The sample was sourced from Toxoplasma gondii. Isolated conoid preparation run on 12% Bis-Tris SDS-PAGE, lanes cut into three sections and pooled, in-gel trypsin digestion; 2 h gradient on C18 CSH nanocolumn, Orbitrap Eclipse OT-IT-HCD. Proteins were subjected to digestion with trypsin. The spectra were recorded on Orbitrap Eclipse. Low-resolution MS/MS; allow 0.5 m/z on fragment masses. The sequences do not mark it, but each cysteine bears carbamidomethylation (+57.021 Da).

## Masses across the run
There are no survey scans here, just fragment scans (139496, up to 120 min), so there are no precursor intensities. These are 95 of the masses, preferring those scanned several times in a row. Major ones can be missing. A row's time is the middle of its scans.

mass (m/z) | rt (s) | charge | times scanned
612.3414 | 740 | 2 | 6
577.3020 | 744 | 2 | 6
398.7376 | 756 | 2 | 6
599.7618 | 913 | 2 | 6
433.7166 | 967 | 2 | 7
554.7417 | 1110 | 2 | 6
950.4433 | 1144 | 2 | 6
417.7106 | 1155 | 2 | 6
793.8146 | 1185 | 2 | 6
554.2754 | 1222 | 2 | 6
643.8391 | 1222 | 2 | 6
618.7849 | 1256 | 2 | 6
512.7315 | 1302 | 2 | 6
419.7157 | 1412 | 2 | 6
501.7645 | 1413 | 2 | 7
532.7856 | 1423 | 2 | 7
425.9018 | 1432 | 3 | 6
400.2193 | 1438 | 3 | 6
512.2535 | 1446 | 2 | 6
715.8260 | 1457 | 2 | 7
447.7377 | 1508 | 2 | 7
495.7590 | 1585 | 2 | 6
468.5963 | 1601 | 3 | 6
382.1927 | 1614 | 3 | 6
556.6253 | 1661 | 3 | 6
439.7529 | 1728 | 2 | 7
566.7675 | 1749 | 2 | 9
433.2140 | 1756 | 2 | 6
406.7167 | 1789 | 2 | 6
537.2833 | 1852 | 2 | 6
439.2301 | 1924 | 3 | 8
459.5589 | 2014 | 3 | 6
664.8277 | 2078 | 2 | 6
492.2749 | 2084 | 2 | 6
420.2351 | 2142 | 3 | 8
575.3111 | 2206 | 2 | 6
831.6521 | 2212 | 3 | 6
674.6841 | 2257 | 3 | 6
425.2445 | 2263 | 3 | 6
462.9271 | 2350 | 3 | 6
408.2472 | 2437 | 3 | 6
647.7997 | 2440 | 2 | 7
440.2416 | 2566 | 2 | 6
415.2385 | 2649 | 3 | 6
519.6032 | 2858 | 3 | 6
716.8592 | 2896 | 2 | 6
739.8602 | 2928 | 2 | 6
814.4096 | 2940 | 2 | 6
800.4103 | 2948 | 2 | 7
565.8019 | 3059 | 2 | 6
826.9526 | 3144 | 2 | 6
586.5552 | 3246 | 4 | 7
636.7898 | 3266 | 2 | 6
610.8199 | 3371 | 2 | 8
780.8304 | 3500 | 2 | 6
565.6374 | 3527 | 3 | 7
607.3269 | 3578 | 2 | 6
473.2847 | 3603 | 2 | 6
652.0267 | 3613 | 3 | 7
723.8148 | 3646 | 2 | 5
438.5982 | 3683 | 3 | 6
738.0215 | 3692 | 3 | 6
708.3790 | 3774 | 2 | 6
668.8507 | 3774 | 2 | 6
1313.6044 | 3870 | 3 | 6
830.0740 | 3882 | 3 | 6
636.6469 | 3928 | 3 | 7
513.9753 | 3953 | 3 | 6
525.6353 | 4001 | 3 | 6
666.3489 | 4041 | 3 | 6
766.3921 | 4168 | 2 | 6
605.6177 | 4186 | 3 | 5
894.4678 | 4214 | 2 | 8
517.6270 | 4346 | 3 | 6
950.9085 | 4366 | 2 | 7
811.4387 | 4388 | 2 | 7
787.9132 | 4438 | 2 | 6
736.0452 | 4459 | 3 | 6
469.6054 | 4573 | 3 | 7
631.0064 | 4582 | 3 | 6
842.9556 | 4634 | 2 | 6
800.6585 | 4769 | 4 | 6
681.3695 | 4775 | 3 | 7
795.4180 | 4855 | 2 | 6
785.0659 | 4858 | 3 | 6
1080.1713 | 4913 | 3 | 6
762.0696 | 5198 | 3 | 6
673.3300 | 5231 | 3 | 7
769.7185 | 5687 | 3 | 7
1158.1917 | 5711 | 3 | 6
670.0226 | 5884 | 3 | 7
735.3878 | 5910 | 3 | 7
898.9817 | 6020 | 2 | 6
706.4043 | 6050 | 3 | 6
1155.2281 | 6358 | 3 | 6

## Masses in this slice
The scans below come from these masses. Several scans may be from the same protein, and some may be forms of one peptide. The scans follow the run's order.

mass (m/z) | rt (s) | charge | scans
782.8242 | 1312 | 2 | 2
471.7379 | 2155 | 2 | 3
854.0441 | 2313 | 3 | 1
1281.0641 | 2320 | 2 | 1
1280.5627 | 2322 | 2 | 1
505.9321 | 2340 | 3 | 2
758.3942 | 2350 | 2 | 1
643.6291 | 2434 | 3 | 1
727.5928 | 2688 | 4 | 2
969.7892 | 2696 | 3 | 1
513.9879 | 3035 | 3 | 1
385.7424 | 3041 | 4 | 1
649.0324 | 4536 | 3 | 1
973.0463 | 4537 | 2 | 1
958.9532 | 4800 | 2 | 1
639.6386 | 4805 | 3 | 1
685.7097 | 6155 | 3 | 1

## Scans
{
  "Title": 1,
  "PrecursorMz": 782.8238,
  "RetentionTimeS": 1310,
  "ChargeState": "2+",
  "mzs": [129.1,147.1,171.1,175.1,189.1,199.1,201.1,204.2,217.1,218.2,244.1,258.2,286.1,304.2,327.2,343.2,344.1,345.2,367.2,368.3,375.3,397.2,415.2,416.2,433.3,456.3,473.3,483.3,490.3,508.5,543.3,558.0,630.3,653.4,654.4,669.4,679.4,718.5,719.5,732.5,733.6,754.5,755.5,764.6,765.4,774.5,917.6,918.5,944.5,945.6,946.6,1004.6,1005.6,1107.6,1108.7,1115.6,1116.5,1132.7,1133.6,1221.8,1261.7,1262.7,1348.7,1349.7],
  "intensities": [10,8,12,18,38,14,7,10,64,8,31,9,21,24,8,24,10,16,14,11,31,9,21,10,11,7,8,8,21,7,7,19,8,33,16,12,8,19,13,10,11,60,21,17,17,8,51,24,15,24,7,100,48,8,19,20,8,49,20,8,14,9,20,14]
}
Fragment matches: 175.1 is y1, 375.3 is y3, 490.3 is y4, 653.4 is y5, 754.5 is y6, 917.6 is y7, 1004.6 is y8, 1132.7 is y9, 1348.7 is y11, 217.1 is b2, 433.3 is b4, 473.3 is y4-NH3, 1115.6 is y9-NH3, 199.1 is b2-H2O, 415.2 is b4-H2O, 543.3 is b5-H2O, 630.3 is b6-H2O, 189.1 is a2, 286.1 is b3-H2O or y2-H2O, 304.2 is b3 or y2, 1261.7 is y10 or b11, 654.4 is y5 isotope, 755.5 is y6 isotope, 918.5 is y7 isotope, 1005.6 is y8 isotope, 1116.5 is y9-NH3 isotope, 1133.6 is y9 isotope, 1349.7 is y11 isotope
Match: SESEQSYTYDAER (0.99)

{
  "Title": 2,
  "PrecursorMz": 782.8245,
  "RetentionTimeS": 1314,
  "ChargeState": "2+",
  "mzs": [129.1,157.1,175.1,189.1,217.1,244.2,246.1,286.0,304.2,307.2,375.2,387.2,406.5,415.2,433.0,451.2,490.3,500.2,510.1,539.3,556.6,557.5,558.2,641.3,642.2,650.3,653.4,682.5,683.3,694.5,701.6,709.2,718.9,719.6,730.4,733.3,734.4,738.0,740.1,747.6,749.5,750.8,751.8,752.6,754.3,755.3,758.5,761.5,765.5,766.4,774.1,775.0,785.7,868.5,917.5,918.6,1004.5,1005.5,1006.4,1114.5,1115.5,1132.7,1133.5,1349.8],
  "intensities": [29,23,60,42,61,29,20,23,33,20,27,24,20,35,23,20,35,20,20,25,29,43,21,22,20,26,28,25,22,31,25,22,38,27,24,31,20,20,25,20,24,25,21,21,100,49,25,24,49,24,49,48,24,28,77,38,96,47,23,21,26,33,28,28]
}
Same precursor as scan 1 and at about the same time. The peaks in common include that scan's y1, y3, y4, y5, y6, y7, y8 and y9.
Fragment matches: 175.1 is y1, 375.2 is y3, 490.3 is y4, 653.4 is y5, 754.3 is y6, 917.5 is y7, 1004.5 is y8, 1132.7 is y9, 217.1 is b2, 433.0 is b4, 157.1 is y1-H2O, 1114.5 is y9-H2O, 1115.5 is y9-NH3, 415.2 is b4-H2O, 189.1 is a2, 304.2 is y2 or b3, 774.1 is precursor-H2O++, 755.3 is y6 isotope, 918.6 is y7 isotope, 1005.5 is y8 isotope, 1133.5 is y9 isotope
Match: SESEQSYTYDAER (0.98)

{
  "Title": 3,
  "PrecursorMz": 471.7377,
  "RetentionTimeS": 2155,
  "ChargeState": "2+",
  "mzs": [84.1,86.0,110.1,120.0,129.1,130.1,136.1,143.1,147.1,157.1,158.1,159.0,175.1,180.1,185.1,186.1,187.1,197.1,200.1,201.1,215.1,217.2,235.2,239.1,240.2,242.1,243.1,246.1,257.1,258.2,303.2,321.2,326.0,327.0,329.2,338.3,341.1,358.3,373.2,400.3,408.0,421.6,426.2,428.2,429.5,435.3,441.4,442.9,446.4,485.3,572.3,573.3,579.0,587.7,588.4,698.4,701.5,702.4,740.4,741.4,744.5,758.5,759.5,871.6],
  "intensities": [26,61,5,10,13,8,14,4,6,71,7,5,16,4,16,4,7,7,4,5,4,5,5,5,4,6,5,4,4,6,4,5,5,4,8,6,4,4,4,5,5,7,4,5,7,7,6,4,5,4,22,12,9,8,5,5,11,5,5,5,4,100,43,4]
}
Fragment matches: 175.1 is y1, 338.3 is y2, 485.3 is y3, 572.3 is y4, 701.5 is y5, 758.5 is y6, 871.6 is y7, 185.1 is b2, 242.1 is b3, 321.2 is y2-NH3, 157.1 is a2, 86.0 is Imm-L/I, 120.0 is Imm-F, 136.1 is Imm-Y, 702.4 is y5 isotope, 759.5 is y6 isotope
Match: ALGESFYR (0.99)

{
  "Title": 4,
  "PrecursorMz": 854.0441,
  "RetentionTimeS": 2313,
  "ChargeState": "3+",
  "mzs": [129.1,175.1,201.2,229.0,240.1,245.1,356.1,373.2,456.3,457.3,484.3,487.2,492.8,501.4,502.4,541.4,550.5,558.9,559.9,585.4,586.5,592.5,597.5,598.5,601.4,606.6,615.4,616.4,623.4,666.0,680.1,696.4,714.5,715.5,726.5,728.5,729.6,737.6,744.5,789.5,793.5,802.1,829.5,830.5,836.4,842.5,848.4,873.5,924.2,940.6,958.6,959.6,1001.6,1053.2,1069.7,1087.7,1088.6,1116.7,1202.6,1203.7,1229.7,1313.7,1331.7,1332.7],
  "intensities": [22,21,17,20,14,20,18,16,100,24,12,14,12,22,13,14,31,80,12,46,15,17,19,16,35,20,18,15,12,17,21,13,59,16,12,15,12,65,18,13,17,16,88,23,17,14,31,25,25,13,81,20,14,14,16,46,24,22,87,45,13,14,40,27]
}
Fragment matches: 175.1 is y1, 456.3 is y4, 229.0 is y4++, 585.4 is y5, 714.5 is y6, 829.5 is y7, 958.6 is y8, 1087.7 is y9, 1202.6 is y10, 1331.7 is y11, 744.5 is b6, 873.5 is b7, 1001.6 is b8, 1116.7 is b9, 558.9 is b9++, 1229.7 is b10, 680.1 is b11++, 737.6 is b12++, 802.1 is b13++, 924.2 is b15++, 1053.2 is b17++, 940.6 is y8-H2O, 1069.7 is y9-H2O, 1313.7 is y11-H2O, 240.1 is b2-H2O, 484.3 is b4-NH3, 597.5 is b5-H2O, 726.5 is b6-H2O, 606.6 is b10-H2O++, 728.5 is b12-H2O++, 501.4 is b4 or b8++, 615.4 is b5 or b10++, 848.4 is precursor-H2O+++, 457.3 is y4 isotope, 586.5 is y5 isotope, 715.5 is y6 isotope, 830.5 is y7 isotope, 959.6 is y8 isotope, 1088.6 is y9 isotope, 1203.7 is y10 isotope, 1332.7 is y11 isotope
Match: KEDKNEEQDLEDEEDEEPLAR (0.99)

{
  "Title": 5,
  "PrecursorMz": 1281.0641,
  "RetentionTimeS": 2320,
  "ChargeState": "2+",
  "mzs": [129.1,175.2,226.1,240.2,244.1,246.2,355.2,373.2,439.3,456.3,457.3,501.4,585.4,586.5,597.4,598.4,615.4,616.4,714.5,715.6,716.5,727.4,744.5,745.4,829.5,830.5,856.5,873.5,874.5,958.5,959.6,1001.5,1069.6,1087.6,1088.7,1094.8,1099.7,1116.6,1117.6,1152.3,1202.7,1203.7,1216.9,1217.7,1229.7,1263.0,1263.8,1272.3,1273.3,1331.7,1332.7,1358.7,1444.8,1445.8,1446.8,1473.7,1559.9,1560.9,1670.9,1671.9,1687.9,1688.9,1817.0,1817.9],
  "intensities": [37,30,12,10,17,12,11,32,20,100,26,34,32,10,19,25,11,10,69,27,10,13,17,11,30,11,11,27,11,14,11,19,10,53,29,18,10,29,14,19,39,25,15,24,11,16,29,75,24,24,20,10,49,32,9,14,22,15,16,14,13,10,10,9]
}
Fragment matches: 175.2 is y1, 246.2 is y2, 456.3 is y4, 585.4 is y5, 714.5 is y6, 829.5 is y7, 958.5 is y8, 1087.6 is y9, 1202.7 is y10, 1331.7 is y11, 1444.8 is y12, 1559.9 is y13, 1687.9 is y14, 1817.0 is y15, 1094.8 is y18++, 1152.3 is y19++, 1216.9 is y20++, 373.2 is b3, 501.4 is b4, 615.4 is b5, 744.5 is b6, 873.5 is b7, 1001.5 is b8, 1116.6 is b9, 1229.7 is b10, 1358.7 is b11, 1473.7 is b12, 439.3 is y4-NH3, 1069.6 is y9-H2O, 1670.9 is y14-NH3, 240.2 is b2-H2O, 355.2 is b3-H2O, 597.4 is b5-H2O, 598.4 is b5-NH3, 727.4 is b6-NH3, 856.5 is b7-NH3, 1099.7 is b9-NH3, 457.3 is y4 isotope, 586.5 is y5 isotope, 715.6 is y6 isotope, 830.5 is y7 isotope, 874.5 is b7 isotope, 959.6 is y8 isotope, 1117.6 is b9 isotope, 1203.7 is y10 isotope, 1332.7 is y11 isotope, 1445.8 is y12 isotope, 1560.9 is y13 isotope, 1671.9 is y14-NH3 isotope, 1688.9 is y14 isotope, 1817.9 is y15 isotope
Match: KEDKNEEQDLEDEEDEEPLAR selected as M+1 (0.99)

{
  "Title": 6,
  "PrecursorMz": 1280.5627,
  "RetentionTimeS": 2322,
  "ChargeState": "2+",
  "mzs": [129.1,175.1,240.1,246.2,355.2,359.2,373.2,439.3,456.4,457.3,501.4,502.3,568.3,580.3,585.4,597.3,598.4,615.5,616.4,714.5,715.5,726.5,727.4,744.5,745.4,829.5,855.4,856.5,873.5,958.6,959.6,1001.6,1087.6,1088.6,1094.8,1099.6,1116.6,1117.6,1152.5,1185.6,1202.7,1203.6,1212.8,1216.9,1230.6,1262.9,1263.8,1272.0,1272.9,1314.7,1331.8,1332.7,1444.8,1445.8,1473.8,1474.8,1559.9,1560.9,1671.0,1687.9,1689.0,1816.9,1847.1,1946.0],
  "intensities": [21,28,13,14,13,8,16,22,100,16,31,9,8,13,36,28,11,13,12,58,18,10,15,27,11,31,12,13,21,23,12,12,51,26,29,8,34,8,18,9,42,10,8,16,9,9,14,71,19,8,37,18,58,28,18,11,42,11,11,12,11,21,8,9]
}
Same neutral mass as scan 4, at another charge and at about the same time. Shared peaks include that scan's y4, y5, y6, y7, y8, y9, y10 and y11.
Fragment matches: 175.1 is y1, 246.2 is y2, 359.2 is y3, 456.4 is y4, 585.4 is y5, 714.5 is y6, 829.5 is y7, 958.6 is y8, 1087.6 is y9, 1202.7 is y10, 1331.8 is y11, 1444.8 is y12, 1559.9 is y13, 1687.9 is y14, 1816.9 is y15, 1946.0 is y16, 1094.8 is y18++, 1216.9 is y20++, 373.2 is b3, 501.4 is b4, 615.5 is b5, 744.5 is b6, 873.5 is b7, 1001.6 is b8, 1116.6 is b9, 1473.8 is b12, 1847.1 is b15, 439.3 is y4-NH3, 568.3 is y5-NH3, 1185.6 is y10-NH3, 1314.7 is y11-NH3, 240.1 is b2-H2O, 355.2 is b3-H2O, 597.3 is b5-H2O, 726.5 is b6-H2O, 727.4 is b6-NH3, 855.4 is b7-H2O, 856.5 is b7-NH3, 1099.6 is b9-NH3, 1272.0 is precursor-H2O++, 457.3 is y4 isotope, 502.3 is b4 isotope, 715.5 is y6 isotope, 745.4 is b6 isotope, 959.6 is y8 isotope, 1117.6 is b9 isotope, 1203.6 is y10 isotope, 1332.7 is y11 isotope, 1445.8 is y12 isotope, 1474.8 is b12 isotope, 1560.9 is y13 isotope, 1689.0 is y14 isotope
Match: KEDKNEEQDLEDEEDEEPLAR (0.99)

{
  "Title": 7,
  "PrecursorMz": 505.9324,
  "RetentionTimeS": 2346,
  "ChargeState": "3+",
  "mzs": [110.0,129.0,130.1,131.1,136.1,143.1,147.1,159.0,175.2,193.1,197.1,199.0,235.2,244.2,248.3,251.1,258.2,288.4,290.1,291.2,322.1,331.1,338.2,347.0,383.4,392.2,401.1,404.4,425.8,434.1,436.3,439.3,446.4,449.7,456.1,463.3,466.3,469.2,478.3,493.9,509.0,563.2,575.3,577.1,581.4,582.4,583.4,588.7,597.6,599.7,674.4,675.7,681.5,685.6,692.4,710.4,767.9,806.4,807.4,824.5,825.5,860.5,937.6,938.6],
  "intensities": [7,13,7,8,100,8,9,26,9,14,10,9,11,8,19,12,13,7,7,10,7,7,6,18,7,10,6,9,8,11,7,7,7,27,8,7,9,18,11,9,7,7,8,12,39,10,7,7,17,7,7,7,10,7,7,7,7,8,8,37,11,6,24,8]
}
Fragment matches: 147.1 is y1, 248.3 is y2, 581.4 is y5, 710.4 is y6, 824.5 is y7, 937.6 is y8, 322.1 is b3, 347.0 is b7++, 806.4 is b8, 685.6 is b13++, 674.4 is b7-H2O, 131.1 is a2, 466.3 is b5 or y4-H2O, 110.0 is Imm-H, 136.1 is Imm-Y, 582.4 is y5 isotope, 825.5 is y7 isotope, 938.6 is y8 isotope
Match: TGYSGLINEPHVTK (0.99)

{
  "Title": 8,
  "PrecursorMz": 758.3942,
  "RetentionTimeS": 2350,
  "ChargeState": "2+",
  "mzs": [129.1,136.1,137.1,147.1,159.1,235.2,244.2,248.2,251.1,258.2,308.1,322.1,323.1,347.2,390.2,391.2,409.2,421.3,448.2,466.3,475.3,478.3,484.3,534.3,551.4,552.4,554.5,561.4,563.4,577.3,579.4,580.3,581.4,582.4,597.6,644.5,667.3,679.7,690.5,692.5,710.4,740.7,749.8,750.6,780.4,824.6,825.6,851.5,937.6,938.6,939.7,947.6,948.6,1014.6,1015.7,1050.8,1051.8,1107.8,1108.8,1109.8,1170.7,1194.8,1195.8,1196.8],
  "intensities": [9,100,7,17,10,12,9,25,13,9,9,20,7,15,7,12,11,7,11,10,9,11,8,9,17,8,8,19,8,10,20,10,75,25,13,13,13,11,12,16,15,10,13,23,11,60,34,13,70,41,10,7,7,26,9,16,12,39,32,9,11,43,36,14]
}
Same neutral mass as scan 7, at another charge and at about the same time. Shared peaks include scan 7's b3, y1, y2, y5, y6, y7 and y8.
Fragment matches: 147.1 is y1, 248.2 is y2, 347.2 is y3, 484.3 is y4, 581.4 is y5, 710.4 is y6, 824.6 is y7, 937.6 is y8, 1107.8 is y10, 554.5 is y10++, 1194.8 is y11, 679.7 is y12++, 159.1 is b2, 322.1 is b3, 409.2 is b4, 466.3 is b5, 579.4 is b6, 692.5 is b7, 129.1 is y1-H2O, 563.4 is y5-H2O, 391.2 is b4-H2O, 448.2 is b5-H2O, 561.4 is b6-H2O, 1014.6 is b10-H2O, 551.4 is a6, 136.1 is Imm-Y, 580.3 is b6 isotope, 582.4 is y5 isotope, 825.6 is y7 isotope, 938.6 is y8 isotope, 1015.7 is b10-H2O isotope, 1108.8 is y10 isotope, 1195.8 is y11 isotope
Match: TGYSGLINEPHVTK (0.99)

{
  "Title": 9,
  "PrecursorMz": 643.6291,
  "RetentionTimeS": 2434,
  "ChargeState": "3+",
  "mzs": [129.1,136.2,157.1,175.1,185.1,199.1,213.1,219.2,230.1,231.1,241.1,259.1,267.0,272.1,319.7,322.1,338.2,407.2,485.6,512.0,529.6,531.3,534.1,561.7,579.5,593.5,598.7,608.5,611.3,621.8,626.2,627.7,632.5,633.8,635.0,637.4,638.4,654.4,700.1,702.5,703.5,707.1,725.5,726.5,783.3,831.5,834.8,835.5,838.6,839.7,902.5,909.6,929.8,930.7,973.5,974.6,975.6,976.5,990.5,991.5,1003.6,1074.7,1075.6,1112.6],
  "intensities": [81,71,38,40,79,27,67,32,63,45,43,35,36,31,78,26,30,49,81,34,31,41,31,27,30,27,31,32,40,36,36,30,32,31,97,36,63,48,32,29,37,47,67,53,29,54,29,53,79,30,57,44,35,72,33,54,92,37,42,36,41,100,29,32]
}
Fragment matches: 654.4 is y6, 725.5 is y7, 838.6 is y8, 909.6 is y9, 707.1 is y14++, 259.1 is b2, 835.5 is b16++, 129.1 is y1-H2O, 839.7 is y8 isotope
Match: EEEETGEDTALAEAHGLK (0.90)

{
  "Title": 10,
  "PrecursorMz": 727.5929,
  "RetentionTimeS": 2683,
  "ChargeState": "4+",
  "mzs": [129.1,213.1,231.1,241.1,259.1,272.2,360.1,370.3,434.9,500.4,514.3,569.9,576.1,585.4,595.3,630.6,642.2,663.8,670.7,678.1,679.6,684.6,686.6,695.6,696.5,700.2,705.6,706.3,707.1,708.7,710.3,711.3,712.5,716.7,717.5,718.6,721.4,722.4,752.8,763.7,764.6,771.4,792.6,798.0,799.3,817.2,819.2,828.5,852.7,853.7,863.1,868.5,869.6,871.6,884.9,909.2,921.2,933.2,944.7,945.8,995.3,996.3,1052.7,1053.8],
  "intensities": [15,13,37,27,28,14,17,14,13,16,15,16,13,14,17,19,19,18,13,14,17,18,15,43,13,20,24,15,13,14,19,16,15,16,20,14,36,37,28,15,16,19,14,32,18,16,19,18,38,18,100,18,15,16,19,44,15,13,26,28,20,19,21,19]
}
Fragment matches: 514.3 is y6, 771.4 is y8, 868.5 is y9, 434.9 is y9++, 817.2 is y16++, 852.7 is y17++, 909.2 is y18++, 944.7 is y19++, 995.3 is y20++, 1052.7 is y21++, 259.1 is b2, 129.1 is y1-H2O, 241.1 is b2-H2O, 231.1 is a2, 360.1 is a3, 798.0 is y24+++ or b15-H2O++
Match: EEEETGEDTALAEAHGLKEPQEAGAPAK (0.99)

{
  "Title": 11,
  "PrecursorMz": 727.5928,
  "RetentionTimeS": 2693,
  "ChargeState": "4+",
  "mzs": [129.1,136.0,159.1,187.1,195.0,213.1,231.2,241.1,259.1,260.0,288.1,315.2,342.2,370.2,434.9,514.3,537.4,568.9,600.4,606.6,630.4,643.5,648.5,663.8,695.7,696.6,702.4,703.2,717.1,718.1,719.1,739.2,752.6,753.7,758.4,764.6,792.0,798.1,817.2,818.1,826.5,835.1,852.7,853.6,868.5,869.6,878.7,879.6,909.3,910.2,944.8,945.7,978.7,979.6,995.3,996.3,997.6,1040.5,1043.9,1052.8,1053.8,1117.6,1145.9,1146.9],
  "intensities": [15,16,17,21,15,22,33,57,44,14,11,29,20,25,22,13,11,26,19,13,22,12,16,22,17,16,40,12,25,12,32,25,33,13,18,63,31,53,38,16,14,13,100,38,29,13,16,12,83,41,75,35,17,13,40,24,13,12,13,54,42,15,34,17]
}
The same precursor as scan 10 and at about the same time. The peaks in common include that scan's y9, y9++, y16++, y17++, y18++, y19++, y20++ and y21++.
Fragment matches: 315.2 is y3, 514.3 is y6, 643.5 is y7, 868.5 is y9, 434.9 is y9++, 648.5 is y13++, 717.1 is y14++, 752.6 is y15++, 817.2 is y16++, 852.7 is y17++, 568.9 is y17+++, 909.3 is y18++, 606.6 is y18+++, 944.8 is y19++, 995.3 is y20++, 1052.8 is y21++, 702.4 is y21+++, 1145.9 is y23++, 259.1 is b2, 129.1 is y1-H2O, 241.1 is b2-H2O, 370.2 is b3-H2O, 826.5 is b16-H2O++, 231.2 is a2, 798.1 is y24+++ or b15-H2O++, 869.6 is y9 isotope
Match: EEEETGEDTALAEAHGLKEPQEAGAPAK (0.99)

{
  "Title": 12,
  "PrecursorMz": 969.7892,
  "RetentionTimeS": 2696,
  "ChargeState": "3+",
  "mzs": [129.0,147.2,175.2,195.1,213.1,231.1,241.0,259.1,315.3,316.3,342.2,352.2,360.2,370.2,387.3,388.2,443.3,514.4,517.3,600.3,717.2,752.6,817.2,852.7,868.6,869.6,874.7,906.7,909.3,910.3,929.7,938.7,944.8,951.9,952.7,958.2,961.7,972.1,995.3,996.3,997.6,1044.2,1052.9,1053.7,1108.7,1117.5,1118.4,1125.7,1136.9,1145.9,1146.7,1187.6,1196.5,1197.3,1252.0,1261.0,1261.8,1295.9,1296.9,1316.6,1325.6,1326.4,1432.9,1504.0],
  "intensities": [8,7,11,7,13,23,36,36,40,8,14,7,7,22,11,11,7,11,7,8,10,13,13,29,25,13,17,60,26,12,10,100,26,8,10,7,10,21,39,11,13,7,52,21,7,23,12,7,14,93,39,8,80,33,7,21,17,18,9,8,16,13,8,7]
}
Same neutral mass as scan 10, in a different charge state and at about the same time. The peaks in common include scan 10's y6, y9, y16++, y17++, y18++, y19++, y20++ and y21++.
Fragment matches: 147.2 is y1, 315.3 is y3, 443.3 is y5, 514.4 is y6, 868.6 is y9, 997.6 is y10, 1125.7 is y11, 1295.9 is y13, 1432.9 is y14, 717.2 is y14++, 1504.0 is y15, 752.6 is y15++, 817.2 is y16++, 852.7 is y17++, 909.3 is y18++, 944.8 is y19++, 995.3 is y20++, 1052.9 is y21++, 1117.5 is y22++, 1145.9 is y23++, 1196.5 is y24++, 1261.0 is y25++, 1325.6 is y26++, 259.1 is b2, 517.3 is b4, 1197.3 is b22++, 129.0 is y1-H2O, 241.0 is b2-H2O, 370.2 is b3-H2O, 600.3 is b5-H2O, 231.1 is a2, 360.2 is a3, 869.6 is y9 isotope, 1296.9 is y13 isotope
Match: EEEETGEDTALAEAHGLKEPQEAGAPAK (0.99)

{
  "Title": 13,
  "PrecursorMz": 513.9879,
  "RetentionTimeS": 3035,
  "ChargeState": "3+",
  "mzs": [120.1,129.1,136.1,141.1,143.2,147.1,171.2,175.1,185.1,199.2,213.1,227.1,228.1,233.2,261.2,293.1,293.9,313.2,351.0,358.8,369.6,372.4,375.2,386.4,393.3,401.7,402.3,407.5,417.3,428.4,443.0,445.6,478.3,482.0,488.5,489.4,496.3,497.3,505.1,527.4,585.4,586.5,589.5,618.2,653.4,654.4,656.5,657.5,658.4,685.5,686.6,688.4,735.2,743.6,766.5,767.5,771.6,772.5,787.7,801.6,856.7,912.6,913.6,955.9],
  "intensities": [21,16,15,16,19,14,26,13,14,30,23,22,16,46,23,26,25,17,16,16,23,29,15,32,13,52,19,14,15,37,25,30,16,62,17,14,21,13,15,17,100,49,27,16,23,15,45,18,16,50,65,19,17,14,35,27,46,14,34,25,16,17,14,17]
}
Fragment matches: 175.1 is y1, 375.2 is y3, 488.5 is y4, 585.4 is y5, 656.5 is y6, 618.2 is y11++, 686.6 is y12++, 735.2 is y13++, 771.6 is b7, 386.4 is b7++, 443.0 is b8++, 478.3 is b9++, 141.1 is a2, 586.5 is y5 isotope, 657.5 is y6 isotope, 772.5 is b7 isotope
Match: APHRPVLIAPLLSR (0.99)

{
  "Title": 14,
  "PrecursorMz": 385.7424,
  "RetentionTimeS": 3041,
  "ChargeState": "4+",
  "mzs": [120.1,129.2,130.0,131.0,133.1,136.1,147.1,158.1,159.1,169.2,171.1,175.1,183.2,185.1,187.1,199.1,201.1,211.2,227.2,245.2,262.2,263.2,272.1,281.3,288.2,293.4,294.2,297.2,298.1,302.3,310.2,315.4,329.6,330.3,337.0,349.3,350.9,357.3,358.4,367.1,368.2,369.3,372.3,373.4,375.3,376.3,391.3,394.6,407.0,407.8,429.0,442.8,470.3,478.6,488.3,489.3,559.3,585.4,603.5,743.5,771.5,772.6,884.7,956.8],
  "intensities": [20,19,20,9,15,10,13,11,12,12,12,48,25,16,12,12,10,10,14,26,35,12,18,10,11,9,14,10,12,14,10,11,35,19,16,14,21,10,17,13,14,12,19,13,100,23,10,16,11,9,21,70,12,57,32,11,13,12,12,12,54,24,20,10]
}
Same neutral mass as scan 13, at another charge and at about the same time. Shared peaks include that scan's b7, b8++, b9++, y1, y3, y4 and y5.
Fragment matches: 175.1 is y1, 262.2 is y2, 375.3 is y3, 488.3 is y4, 585.4 is y5, 293.4 is y5++, 169.2 is b2, 559.3 is b5, 329.6 is b6++, 771.5 is b7, 442.8 is b8++, 478.6 is b9++, 158.1 is y1-NH3, 357.3 is y3-H2O, 288.2 is b3-H2O, 376.3 is y3 isotope, 489.3 is y4 isotope, 772.6 is b7 isotope
Match: APHRPVLIAPLLSR (0.99)

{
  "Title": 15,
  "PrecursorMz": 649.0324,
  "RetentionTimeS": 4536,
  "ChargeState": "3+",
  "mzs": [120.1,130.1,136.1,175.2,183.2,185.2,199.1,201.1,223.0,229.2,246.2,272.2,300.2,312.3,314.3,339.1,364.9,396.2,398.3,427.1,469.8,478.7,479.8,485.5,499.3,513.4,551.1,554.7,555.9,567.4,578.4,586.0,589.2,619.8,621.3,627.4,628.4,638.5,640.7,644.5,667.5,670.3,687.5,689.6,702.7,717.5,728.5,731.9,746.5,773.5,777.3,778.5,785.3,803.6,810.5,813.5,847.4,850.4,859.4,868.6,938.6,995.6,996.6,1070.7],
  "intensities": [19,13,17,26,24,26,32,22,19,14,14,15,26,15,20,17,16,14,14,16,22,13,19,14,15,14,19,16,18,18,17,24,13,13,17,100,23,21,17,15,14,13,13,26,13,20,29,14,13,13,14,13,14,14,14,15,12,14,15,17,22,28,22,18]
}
Fragment matches: 175.2 is y1, 627.4 is y5, 314.3 is y5++, 728.5 is y6, 364.9 is y6++, 938.6 is y8, 995.6 is y9, 667.5 is y12++, 859.4 is y16++, 229.2 is b2, 300.2 is b3, 272.2 is a3, 513.4 is a5 or y4-NH3, 628.4 is y5 isotope, 996.6 is y9 isotope
Match: IDALQAPLQGPLTPQQVR (0.98)

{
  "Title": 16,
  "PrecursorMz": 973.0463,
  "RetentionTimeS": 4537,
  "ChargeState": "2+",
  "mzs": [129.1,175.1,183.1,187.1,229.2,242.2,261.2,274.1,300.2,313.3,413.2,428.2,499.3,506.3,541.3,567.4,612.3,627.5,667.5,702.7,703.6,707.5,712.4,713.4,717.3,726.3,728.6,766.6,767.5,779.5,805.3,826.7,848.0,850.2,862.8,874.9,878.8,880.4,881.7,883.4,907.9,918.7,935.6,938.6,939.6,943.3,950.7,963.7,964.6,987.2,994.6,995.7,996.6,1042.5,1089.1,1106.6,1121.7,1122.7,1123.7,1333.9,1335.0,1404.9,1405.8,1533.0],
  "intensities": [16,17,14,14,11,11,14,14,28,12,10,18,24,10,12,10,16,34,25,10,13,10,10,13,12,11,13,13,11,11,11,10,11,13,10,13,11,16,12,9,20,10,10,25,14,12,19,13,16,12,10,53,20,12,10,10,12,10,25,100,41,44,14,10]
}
The same neutral mass as scan 15, in a different charge state and at about the same time. Shared peaks include that scan's b2, b3, y1, y5, y6, y8, y9 and y12++.
Fragment matches: 175.1 is y1, 274.1 is y2, 627.5 is y5, 728.6 is y6, 938.6 is y8, 995.7 is y9, 1123.7 is y10, 1333.9 is y12, 667.5 is y12++, 1404.9 is y13, 1533.0 is y14, 229.2 is b2, 300.2 is b3, 413.2 is b4, 541.3 is b5, 612.3 is b6, 950.7 is b9, 1106.6 is y10-NH3, 939.6 is y8 isotope, 996.6 is y9 isotope, 1335.0 is y12 isotope, 1405.8 is y13 isotope
Match: IDALQAPLQGPLTPQQVR (0.99)

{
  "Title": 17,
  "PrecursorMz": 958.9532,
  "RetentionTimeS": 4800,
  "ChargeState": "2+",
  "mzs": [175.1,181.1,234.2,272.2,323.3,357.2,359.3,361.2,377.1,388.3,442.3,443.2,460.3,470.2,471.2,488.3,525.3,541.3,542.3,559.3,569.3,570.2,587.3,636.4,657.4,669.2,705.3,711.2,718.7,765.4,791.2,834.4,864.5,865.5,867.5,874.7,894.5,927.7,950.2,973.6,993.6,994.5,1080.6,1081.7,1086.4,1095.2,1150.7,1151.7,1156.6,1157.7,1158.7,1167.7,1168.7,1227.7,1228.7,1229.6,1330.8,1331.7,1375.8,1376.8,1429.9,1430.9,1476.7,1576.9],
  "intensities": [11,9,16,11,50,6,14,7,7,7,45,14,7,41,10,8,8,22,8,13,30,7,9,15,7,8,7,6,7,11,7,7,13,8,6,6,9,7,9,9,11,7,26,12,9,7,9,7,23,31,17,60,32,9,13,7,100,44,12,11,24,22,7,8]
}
Fragment matches: 175.1 is y1, 388.3 is y3, 636.4 is y5, 765.4 is y6, 864.5 is y7, 993.6 is y8, 1080.6 is y9, 1167.7 is y10, 1330.8 is y11, 1429.9 is y12, 1576.9 is y13, 894.5 is y15++, 488.3 is b4, 587.3 is b5, 272.2 is y2-NH3, 323.3 is b3-H2O, 470.2 is b4-H2O, 569.3 is b5-H2O, 460.3 is a4, 559.3 is a5, 950.2 is precursor-H2O++, 865.5 is y7 isotope, 994.5 is y8 isotope, 1081.7 is y9 isotope, 1168.7 is y10 isotope, 1331.7 is y11 isotope, 1430.9 is y12 isotope
Match: EPNFVYSSEVETFVNR (0.99)

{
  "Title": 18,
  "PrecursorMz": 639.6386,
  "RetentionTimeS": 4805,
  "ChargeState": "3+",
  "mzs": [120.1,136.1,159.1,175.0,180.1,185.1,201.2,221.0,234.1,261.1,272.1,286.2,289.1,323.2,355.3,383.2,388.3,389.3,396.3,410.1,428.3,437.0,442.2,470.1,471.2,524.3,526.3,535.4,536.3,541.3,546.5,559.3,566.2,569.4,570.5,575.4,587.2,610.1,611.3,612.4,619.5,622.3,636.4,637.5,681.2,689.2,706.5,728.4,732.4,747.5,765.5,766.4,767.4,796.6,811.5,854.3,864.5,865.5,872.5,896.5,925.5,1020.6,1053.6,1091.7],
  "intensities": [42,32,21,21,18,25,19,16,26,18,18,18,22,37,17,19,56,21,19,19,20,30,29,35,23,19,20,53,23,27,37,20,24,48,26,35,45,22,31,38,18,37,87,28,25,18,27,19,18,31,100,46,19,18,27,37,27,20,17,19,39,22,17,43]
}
The same neutral mass as scan 17, in a different charge state and at about the same time. The peaks in common include that scan's b5, y3, y5, y6 and y7.
Fragment matches: 289.1 is y2, 388.3 is y3, 535.4 is y4, 636.4 is y5, 765.5 is y6, 383.2 is y6++, 864.5 is y7, 587.2 is b5, 1053.6 is b9, 323.2 is b3-H2O, 732.4 is b6-H2O, 559.3 is a5, 120.1 is Imm-F, 136.1 is Imm-Y, 389.3 is y3 isotope, 536.3 is y4 isotope, 637.5 is y5 isotope, 766.4 is y6 isotope
Match: EPNFVYSSEVETFVNR (0.99)

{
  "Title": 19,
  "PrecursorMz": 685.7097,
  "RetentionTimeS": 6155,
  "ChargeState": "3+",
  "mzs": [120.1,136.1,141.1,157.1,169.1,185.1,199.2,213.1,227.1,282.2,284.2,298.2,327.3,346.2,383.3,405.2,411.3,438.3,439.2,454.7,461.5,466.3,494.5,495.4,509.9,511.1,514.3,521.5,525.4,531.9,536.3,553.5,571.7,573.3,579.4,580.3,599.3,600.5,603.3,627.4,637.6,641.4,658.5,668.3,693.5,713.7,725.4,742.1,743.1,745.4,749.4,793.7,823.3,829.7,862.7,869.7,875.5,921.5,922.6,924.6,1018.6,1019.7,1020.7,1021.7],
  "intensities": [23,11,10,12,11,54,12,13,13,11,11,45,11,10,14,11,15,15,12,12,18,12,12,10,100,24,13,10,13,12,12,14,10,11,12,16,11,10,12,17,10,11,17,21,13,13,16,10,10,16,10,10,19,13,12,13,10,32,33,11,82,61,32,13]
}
Fragment matches: 525.4 is y4, 725.4 is y6, 921.5 is y8, 1018.6 is y9, 509.9 is y9++, 185.1 is b2, 298.2 is b3, 411.3 is b4, 579.4 is b6, 875.5 is b17++, 157.1 is a2, 383.3 is a4, 120.1 is Imm-F, 1019.7 is y9 isotope
Match: IALLPAINCAPPVSIFACK (0.90)

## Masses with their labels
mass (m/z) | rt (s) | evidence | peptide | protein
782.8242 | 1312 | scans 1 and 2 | SESEQSYTYDAER | Transmembrane protein (A0A125YJ87)
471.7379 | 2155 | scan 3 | ALGESFYR | Transmembrane protein (A0A125YJ87)
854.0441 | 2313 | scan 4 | KEDKNEEQDLEDEEDEEPLAR | Transmembrane protein (A0A125YJ87)
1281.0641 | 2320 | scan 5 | KEDKNEEQDLEDEEDEEPLAR selected as M+1 | Transmembrane protein (A0A125YJ87)
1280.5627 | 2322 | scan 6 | KEDKNEEQDLEDEEDEEPLAR | Transmembrane protein (A0A125YJ87)
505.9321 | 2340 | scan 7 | TGYSGLINEPHVTK | Transmembrane protein (A0A125YJ87)
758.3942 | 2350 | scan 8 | TGYSGLINEPHVTK | Transmembrane protein (A0A125YJ87)
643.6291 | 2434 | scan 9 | EEEETGEDTALAEAHGLK | Transmembrane protein (A0A125YJ87)
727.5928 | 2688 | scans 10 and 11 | EEEETGEDTALAEAHGLKEPQEAGAPAK | Transmembrane protein (A0A125YJ87)
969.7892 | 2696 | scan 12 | EEEETGEDTALAEAHGLKEPQEAGAPAK | Transmembrane protein (A0A125YJ87)
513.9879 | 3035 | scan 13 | APHRPVLIAPLLSR | Transmembrane protein (A0A125YJ87)
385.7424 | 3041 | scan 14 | APHRPVLIAPLLSR | Transmembrane protein (A0A125YJ87)
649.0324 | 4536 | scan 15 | IDALQAPLQGPLTPQQVR | Pre-mRNA-processing factor 17 (A0A125YIT1)
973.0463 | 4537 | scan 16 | IDALQAPLQGPLTPQQVR | Pre-mRNA-processing factor 17 (A0A125YIT1)
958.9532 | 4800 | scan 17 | EPNFVYSSEVETFVNR | Transmembrane protein (A0A125YJ87)
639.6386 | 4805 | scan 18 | EPNFVYSSEVETFVNR | Transmembrane protein (A0A125YJ87)
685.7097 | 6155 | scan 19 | IALLPAINCAPPVSIFACK | Pre-mRNA-processing factor 17 (A0A125YIT1)

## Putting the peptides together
- Scans 1, 2, 3, 4, 5, 6, 7, 8, 9, 10, 11, 12, 13, 14, 17 and 18: 8 peptides of Transmembrane protein (TGME49_246580, A0A125YJ87). These scans cover residues 42-57, 145-158, 173-186, 264-271, 298-338 and 359-379 of its 383 residues.
- Scans 15, 16 and 19: 2 peptides of Pre-mRNA-processing factor 17 (TGME49_265410, A0A125YIT1). These scans cover residues 51-69 and 92-109 of its 607 residues.